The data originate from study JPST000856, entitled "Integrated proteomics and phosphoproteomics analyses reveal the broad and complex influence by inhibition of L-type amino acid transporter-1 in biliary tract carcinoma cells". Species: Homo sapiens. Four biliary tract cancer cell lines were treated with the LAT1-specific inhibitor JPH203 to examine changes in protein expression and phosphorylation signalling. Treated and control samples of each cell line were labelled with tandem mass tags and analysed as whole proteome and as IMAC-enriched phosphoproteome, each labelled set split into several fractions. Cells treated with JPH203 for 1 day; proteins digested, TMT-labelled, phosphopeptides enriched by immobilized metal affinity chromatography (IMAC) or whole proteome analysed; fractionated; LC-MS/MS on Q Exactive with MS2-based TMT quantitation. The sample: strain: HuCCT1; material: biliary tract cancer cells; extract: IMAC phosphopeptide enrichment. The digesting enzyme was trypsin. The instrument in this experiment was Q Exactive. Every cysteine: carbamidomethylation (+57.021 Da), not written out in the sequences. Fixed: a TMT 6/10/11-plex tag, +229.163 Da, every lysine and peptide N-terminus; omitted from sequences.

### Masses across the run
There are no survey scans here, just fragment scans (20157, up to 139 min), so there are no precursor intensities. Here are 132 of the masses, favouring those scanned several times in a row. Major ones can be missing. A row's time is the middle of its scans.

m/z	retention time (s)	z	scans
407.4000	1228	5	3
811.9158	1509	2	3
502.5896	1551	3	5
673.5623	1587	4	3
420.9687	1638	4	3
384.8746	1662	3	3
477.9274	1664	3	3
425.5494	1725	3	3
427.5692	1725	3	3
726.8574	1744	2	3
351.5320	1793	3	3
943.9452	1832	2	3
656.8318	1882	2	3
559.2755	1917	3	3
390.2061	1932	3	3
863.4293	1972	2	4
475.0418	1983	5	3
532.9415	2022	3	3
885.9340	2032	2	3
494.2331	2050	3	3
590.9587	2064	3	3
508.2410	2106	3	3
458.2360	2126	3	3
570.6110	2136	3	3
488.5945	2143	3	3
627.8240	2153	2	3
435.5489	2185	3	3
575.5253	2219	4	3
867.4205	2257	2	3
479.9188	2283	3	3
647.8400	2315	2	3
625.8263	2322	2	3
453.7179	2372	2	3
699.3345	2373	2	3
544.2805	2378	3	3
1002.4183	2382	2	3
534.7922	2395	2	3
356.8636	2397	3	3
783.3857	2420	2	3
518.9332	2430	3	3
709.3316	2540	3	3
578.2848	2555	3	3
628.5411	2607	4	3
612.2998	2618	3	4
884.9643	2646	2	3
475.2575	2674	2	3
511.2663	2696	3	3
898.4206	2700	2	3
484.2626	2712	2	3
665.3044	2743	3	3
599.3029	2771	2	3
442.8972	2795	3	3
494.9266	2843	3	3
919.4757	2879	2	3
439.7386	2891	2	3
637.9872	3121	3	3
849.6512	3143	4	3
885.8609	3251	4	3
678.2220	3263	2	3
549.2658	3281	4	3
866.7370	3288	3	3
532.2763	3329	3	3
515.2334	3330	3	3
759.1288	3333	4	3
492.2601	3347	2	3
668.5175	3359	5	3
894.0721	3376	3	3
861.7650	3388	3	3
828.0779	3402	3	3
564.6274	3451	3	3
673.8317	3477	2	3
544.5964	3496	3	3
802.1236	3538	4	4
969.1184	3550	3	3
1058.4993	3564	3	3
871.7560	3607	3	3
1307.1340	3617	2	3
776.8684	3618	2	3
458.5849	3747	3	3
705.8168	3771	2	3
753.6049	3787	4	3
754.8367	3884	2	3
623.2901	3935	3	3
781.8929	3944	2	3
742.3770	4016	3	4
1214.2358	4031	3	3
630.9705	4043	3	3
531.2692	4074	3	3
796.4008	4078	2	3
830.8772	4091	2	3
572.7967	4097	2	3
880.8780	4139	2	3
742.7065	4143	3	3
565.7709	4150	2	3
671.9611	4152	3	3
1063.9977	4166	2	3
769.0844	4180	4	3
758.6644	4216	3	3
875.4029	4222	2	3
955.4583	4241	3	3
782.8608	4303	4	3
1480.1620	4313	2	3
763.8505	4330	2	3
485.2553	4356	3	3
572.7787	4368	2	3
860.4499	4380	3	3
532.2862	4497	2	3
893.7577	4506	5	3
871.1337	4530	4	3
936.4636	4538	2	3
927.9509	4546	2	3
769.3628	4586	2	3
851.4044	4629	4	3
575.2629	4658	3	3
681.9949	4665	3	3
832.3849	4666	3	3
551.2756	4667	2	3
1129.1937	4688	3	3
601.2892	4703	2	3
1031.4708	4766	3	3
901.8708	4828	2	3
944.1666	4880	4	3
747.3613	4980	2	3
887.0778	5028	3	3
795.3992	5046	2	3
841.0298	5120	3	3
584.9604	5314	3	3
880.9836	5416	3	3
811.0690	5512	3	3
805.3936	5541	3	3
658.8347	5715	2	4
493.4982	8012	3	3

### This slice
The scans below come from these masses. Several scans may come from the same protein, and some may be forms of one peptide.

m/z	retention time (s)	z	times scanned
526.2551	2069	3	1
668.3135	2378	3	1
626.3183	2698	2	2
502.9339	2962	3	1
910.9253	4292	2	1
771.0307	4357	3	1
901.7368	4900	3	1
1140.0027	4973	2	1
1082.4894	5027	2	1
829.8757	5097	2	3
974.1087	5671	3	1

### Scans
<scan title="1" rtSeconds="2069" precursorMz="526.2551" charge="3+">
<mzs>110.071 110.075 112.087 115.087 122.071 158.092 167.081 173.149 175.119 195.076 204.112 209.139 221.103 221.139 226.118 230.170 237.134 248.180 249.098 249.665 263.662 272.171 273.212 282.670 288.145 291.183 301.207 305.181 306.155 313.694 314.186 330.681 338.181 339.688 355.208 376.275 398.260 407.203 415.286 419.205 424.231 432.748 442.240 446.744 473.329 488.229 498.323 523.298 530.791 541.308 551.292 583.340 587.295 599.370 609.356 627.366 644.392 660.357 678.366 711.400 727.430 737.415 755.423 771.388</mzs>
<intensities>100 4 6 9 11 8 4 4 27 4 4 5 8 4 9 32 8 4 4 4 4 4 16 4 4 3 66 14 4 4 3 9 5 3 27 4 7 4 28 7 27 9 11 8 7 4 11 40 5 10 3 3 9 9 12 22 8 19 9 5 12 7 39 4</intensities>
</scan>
Possible peptides:
1) APQTQHVS(ph)PM(ox)R (very strong)
From: Elongation factor 1-delta (EEF1D, P29692)
Marked peaks:
- H immonium, 110.071
- R-NH3 immonium, 112.087
- y1-NH3, 158.092
- y1, 175.119
- int HV-CO, 209.139
- int PQ, 226.118
- whole tag, 230.170
- int HV, 237.134
- a1, 273.212
- b1, 301.207
- y3-CH4SO, 355.208
- b2, 398.260
- y3, 419.205
- b6++, 446.744
- y4-H3PO4, 488.229
- a3, 498.323
- b8-H3PO4++, 530.791
- y5-H3PO4, 587.295
- a4, 599.370
- b4-H2O, 609.356
- b4, 627.366
- a5, 727.430
- b5-H2O, 737.415
- b5, 755.423

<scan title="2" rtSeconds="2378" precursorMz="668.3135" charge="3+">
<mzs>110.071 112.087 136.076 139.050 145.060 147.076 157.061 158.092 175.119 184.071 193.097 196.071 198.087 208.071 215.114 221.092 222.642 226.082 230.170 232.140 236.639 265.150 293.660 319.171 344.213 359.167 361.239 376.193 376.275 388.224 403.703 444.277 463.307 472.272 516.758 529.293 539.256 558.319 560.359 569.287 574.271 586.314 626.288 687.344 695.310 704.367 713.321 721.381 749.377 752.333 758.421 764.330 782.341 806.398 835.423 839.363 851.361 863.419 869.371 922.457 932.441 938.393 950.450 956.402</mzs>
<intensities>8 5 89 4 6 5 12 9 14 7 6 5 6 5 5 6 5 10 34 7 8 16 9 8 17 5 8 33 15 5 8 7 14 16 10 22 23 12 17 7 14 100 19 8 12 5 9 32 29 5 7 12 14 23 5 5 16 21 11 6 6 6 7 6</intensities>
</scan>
Possible peptides:
1) RTCGVNDDES(ph)PSK (strong)
From: DNA helicase B (HELB, Q8NG08)
Marked peaks:
- R-NH3 immonium, 112.087
- whole tag, 230.170
- y1, 376.275
- y2, 463.307
- b7++, 516.758
- y3, 560.359
- b8++, 574.271
- b4-NH3, 687.344
- b4, 704.367
- y5-H3PO4, 758.421

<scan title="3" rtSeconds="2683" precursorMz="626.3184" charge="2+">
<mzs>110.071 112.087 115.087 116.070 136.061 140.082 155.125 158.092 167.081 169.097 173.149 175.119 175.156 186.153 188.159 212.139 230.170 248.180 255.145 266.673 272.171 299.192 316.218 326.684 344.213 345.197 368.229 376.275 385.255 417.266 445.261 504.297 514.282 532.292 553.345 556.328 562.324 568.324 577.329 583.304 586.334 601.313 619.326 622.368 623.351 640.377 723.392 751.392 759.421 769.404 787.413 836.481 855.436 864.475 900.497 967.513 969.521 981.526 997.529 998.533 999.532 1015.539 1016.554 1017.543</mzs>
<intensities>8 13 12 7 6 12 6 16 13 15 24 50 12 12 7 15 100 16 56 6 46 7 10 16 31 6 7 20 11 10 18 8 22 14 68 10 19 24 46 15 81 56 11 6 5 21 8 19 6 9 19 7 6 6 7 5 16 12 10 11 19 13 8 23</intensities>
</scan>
Possible peptides:
1) NTSS(ph)PALPR (moderate)
2) NTS(ph)SPALPR (very weak)
Positional isomers that this scan does not fully resolve.
From: GAS2-like protein 3 (GAS2L3, Q86XJ1)
Marked peaks, taking the likeliest candidate:
- R-NH3 immonium, 112.087
- y1-NH3, 158.092
- int PA, 169.097
- y1, 175.119
- whole tag, 230.170
- y2-NH3, 255.145
- y2, 272.171
- a1, 316.218
- b1, 344.213
- y3-NH3, 368.229
- y3, 385.255
- a2, 417.266
- b2, 445.261
- a3, 504.297
- b3-H2O, 514.282
- b3, 532.292
- y5, 553.345
- p-H3PO4++, 577.329
- b4-H3PO4, 601.313
- y6-H3PO4, 622.368
- b6-H3PO4, 769.404

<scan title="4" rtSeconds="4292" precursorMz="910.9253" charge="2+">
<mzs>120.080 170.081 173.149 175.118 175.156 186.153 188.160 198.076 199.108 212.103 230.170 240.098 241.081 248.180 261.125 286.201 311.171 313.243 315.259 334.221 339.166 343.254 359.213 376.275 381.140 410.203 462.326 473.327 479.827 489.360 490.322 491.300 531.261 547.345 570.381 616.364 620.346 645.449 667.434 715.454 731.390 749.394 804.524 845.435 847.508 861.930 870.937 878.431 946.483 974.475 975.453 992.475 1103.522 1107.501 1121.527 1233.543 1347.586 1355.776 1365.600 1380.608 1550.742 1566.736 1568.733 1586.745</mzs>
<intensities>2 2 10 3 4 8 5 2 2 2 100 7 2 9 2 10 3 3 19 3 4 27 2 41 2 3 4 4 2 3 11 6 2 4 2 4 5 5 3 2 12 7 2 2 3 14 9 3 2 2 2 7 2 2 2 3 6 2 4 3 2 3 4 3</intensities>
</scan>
Possible peptides:
1) LFGS(ph)DNEEEDK (very strong)
From: Elongation factor 1-delta (EEF1D, P29692)
Marked peaks:
- F immonium, 120.080
- whole tag, 230.170
- a1, 315.259
- b1, 343.254
- y1, 376.275
- a2, 462.326
- b2, 490.322
- y2, 491.300
- b3, 547.345
- b4-H3PO4, 616.364
- y3, 620.346
- b5-H3PO4, 731.390
- y4, 749.394
- b6-H3PO4, 845.435
- p-H3PO4++, 861.930
- y5, 878.431
- b7-H3PO4, 974.475
- y6-NH3, 975.453
- y6, 992.475
- b8-H3PO4, 1103.522
- y7, 1107.501
- y9-H3PO4, 1233.543
- b10-H3PO4, 1347.586
- y10-H3PO4, 1380.608

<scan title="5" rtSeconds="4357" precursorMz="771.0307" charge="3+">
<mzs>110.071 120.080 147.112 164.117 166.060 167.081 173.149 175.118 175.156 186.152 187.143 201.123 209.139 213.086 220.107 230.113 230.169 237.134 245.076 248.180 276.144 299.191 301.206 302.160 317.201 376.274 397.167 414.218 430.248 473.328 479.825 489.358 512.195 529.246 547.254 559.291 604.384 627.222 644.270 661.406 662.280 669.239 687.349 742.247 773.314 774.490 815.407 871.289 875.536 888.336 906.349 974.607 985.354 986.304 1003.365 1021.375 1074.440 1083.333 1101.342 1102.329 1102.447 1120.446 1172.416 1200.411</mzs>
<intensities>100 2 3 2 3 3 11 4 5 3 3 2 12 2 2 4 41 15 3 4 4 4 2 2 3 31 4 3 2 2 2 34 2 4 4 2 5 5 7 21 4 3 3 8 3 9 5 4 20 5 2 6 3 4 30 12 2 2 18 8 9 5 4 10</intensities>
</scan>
Possible peptides:
1) S(ph)DDDEDDVHVTIGDIK (very strong)
From: Pre-mRNA 3'-end-processing factor FIP1 (FIP1L1, Q6UN15)
Marked peaks:
- H immonium, 110.071
- int VT, 201.123
- int VH-CO, 209.139
- whole tag, 230.169
- int VH, 237.134
- int DE, 245.076
- y1, 376.274
- b1, 397.167
- b2-H3PO4, 414.218
- y2, 489.358
- b2, 512.195
- b3-H3PO4, 529.246
- y3, 604.384
- b3, 627.222
- b4-H3PO4, 644.270
- y4, 661.406
- b9++, 669.239
- b4, 742.247
- b5-H3PO4, 773.314
- y5, 774.490
- b5, 871.289
- y6, 875.536
- b6-H3PO4, 888.336
- y7, 974.607
- b7-H3PO4, 1003.365
- b7-H2O, 1083.333
- b7, 1101.342
- a8, 1172.416
- b8, 1200.411

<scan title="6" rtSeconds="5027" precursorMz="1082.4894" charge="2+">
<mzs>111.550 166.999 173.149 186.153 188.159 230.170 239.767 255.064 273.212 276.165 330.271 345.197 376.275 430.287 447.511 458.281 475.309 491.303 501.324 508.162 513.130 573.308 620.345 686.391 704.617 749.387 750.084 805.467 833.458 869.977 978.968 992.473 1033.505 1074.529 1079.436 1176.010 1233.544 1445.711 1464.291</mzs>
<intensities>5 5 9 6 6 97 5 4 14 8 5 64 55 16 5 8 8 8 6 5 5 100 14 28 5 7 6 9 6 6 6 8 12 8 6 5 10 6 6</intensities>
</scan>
Relative to scan 4, the neutral mass is about 343.13 Da heavier. Recurring here: scan 4's y1, y2, y3, y4 and y6. Shifted by that mass: that scan's b1 to 686.391 (b4 here), b2 to 833.458 (b5 here).
Possible peptides:
1) DIDLFGS(ph)DNEEEDK (very strong)
From: Elongation factor 1-delta (EEF1D, P29692)
Marked peaks:
- whole tag, 230.170
- b1, 345.197
- y1, 376.275
- a2, 430.287
- b2, 458.281
- y2, 491.303
- b3, 573.308
- y3, 620.345
- b4, 686.391
- y4, 749.387
- a5, 805.467
- b5, 833.458
- y6, 992.473
- p-H3PO4++, 1033.505
- b8-H3PO4, 1074.529
- y9-H3PO4, 1233.544

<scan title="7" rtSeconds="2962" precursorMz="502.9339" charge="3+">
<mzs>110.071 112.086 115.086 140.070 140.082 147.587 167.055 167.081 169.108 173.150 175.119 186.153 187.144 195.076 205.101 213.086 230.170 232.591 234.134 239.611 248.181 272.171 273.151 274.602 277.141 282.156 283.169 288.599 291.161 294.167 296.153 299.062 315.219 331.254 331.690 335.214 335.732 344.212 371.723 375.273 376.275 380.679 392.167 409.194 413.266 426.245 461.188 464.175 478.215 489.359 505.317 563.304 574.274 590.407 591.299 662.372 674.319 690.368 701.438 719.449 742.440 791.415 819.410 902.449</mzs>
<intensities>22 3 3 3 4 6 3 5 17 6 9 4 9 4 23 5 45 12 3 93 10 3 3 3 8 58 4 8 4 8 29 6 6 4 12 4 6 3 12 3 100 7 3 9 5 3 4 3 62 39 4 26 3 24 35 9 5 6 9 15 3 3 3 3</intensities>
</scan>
Possible peptides:
1) RSNTLDIMDGR (moderate)
From: Protein furry homolog-like (FRYL, O94915), if the peptide is right
Marked peaks:
- y1, 175.119
- y4++, 239.611
- y5++, 296.153
- y4-NH3, 461.188
- y4, 478.215
- y5-NH3, 574.274
- y5, 591.299
- y7, 819.410
- y8-H2O, 902.449

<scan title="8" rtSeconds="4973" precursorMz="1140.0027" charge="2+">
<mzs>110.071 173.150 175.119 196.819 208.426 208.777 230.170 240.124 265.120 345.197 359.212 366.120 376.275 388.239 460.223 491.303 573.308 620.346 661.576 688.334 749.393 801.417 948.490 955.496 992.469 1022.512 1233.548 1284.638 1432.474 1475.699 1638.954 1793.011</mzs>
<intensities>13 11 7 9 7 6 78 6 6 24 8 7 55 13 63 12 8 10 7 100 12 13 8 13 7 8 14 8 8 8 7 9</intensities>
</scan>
Compared with scan 6, the neutral mass is about 115.03 Da heavier. Recurring here: scan 6's b1, y1, y2, y3, y4 and y6. Moved by the same mass: scan 6's b2 to 573.308 (b3 here), b3 to 688.334 (b4 here), b4 to 801.417 (b5 here), b5 to 948.490 (b6 here).
Possible peptides:
1) DDIDLFGS(ph)DNEEEDK (very strong)
From: Elongation factor 1-delta (EEF1D, P29692)
Marked peaks:
- whole tag, 230.170
- b1, 345.197
- y1, 376.275
- b2, 460.223
- y2, 491.303
- b3, 573.308
- y3, 620.346
- b4, 688.334
- y4, 749.393
- b5, 801.417
- b6, 948.490
- y6, 992.469
- y9-H3PO4, 1233.548

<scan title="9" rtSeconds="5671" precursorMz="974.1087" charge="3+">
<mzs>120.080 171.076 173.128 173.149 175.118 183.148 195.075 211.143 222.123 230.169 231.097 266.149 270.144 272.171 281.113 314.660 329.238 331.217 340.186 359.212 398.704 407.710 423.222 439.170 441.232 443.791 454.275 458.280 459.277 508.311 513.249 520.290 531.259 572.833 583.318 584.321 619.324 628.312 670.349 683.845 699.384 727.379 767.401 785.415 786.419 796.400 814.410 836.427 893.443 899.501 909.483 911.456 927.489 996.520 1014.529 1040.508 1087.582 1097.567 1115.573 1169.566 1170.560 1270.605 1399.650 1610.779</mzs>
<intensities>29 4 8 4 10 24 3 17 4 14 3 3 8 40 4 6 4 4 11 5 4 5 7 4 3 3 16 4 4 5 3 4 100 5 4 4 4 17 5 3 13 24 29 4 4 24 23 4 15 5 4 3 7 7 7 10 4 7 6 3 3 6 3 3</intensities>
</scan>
Possible peptides:
1) EGDPVSLSTPLET(ph)EFGSPSELS(ph)PR (moderate)
2) EGDPVSLSTPLETEFGS(ph)PSELS(ph)PR (very weak)
Positional isomers that this scan does not fully resolve.
From: Telomerase Cajal body protein 1 (WRAP53, Q9BUR4)
Marked peaks, taking the likeliest candidate:
- F immonium, 120.080
- y1, 175.118
- int PL-CO, 183.148
- int PL, 211.143
- whole tag, 230.169
- y2, 272.171
- a1, 331.217
- int PLE, 340.186
- b1, 359.212
- y3, 439.170
- int TPLE, 441.232
- y4-H3PO4, 454.275
- b3-H2O, 513.249
- b3, 531.259
- y5-H3PO4, 583.318
- b4, 628.312
- y6-H3PO4, 670.349
- a5, 699.384
- b5, 727.379
- y7-H3PO4, 767.401
- a6, 786.419
- b6-H2O, 796.400
- b6, 814.410
- a7, 899.501
- b7-H2O, 909.483
- y9-H3PO4, 911.456
- b7, 927.489
- b8-H2O, 996.520
- b8, 1014.529
- a9, 1087.582
- b9-H2O, 1097.567
- b9, 1115.573

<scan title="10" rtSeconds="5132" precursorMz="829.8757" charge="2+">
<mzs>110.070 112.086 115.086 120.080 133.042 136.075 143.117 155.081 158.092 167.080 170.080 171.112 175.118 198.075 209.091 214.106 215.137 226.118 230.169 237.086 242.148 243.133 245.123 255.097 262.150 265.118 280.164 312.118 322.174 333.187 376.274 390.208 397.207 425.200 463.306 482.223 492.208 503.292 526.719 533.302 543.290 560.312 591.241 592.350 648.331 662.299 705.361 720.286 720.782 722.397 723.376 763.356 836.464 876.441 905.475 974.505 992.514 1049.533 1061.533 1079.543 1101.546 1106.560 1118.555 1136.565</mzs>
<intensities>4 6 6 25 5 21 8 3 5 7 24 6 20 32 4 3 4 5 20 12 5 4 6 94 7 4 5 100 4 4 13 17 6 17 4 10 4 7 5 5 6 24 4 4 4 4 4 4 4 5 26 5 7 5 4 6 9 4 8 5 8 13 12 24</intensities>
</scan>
Possible peptides: none found

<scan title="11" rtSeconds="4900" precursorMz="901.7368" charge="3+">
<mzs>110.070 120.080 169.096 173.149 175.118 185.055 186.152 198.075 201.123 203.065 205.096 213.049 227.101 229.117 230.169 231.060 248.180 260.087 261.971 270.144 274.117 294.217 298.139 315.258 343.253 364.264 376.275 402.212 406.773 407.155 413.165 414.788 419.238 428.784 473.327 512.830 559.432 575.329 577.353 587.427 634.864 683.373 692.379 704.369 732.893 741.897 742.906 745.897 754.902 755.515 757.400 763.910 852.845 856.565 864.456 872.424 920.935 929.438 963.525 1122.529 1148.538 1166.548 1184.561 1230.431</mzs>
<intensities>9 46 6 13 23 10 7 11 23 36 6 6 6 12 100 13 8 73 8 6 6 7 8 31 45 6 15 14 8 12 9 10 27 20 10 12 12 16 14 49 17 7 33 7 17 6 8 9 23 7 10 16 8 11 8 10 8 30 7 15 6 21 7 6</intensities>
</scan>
Possible peptides:
1) KPATPAEDDEDDDIDLFGS(ph)D (very strong)
From: Elongation factor 1-delta (EEF1D, P29692)
Marked peaks:
- F immonium, 120.080
- y2-H3PO4, 203.065
- whole tag, 230.169
- y3-H3PO4, 260.087
- int PAT, 270.144
- b1++, 294.217
- int PAE, 298.139
- y4-H3PO4, 407.155
- int PAED, 413.165
- b4++, 428.784
- b6++, 512.830
- a1, 559.432
- b7++, 577.353
- b1, 587.427
- b8++, 634.864
- b9-H2O++, 683.373
- b9++, 692.379
- b3, 755.515
- b4, 856.565
- b13++, 929.438

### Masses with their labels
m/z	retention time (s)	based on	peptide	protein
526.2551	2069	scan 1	APQTQHVS(ph)PM(ox)R	EEF1D
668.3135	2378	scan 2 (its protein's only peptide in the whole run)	RTCGVNDDES(ph)PSK	HELB (rests on one peptide)
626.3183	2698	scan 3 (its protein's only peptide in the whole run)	NTSS(ph)PALPR (site uncertain)	GAS2L3 (rests on one peptide)
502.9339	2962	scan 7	RSNTLDIMDGR (uncertain)	FRYL, if the peptide is right
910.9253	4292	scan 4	LFGS(ph)DNEEEDK	EEF1D
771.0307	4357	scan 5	S(ph)DDDEDDVHVTIGDIK	FIP1L1
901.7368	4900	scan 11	KPATPAEDDEDDDIDLFGS(ph)D	EEF1D
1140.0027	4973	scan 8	DDIDLFGS(ph)DNEEEDK	EEF1D
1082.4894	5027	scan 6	DIDLFGS(ph)DNEEEDK	EEF1D
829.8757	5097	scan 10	unknown	-
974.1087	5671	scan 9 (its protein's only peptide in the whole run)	EGDPVSLSTPLET(ph)EFGSPSELS(ph)PR (site uncertain)	WRAP53 (rests on one peptide)

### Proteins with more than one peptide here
- Scans 1, 4, 6, 8 and 11: 5 peptides of Elongation factor 1-delta (EEF1D, P29692). These scans cover residues 126-136 and 144-169 of its 281 residues.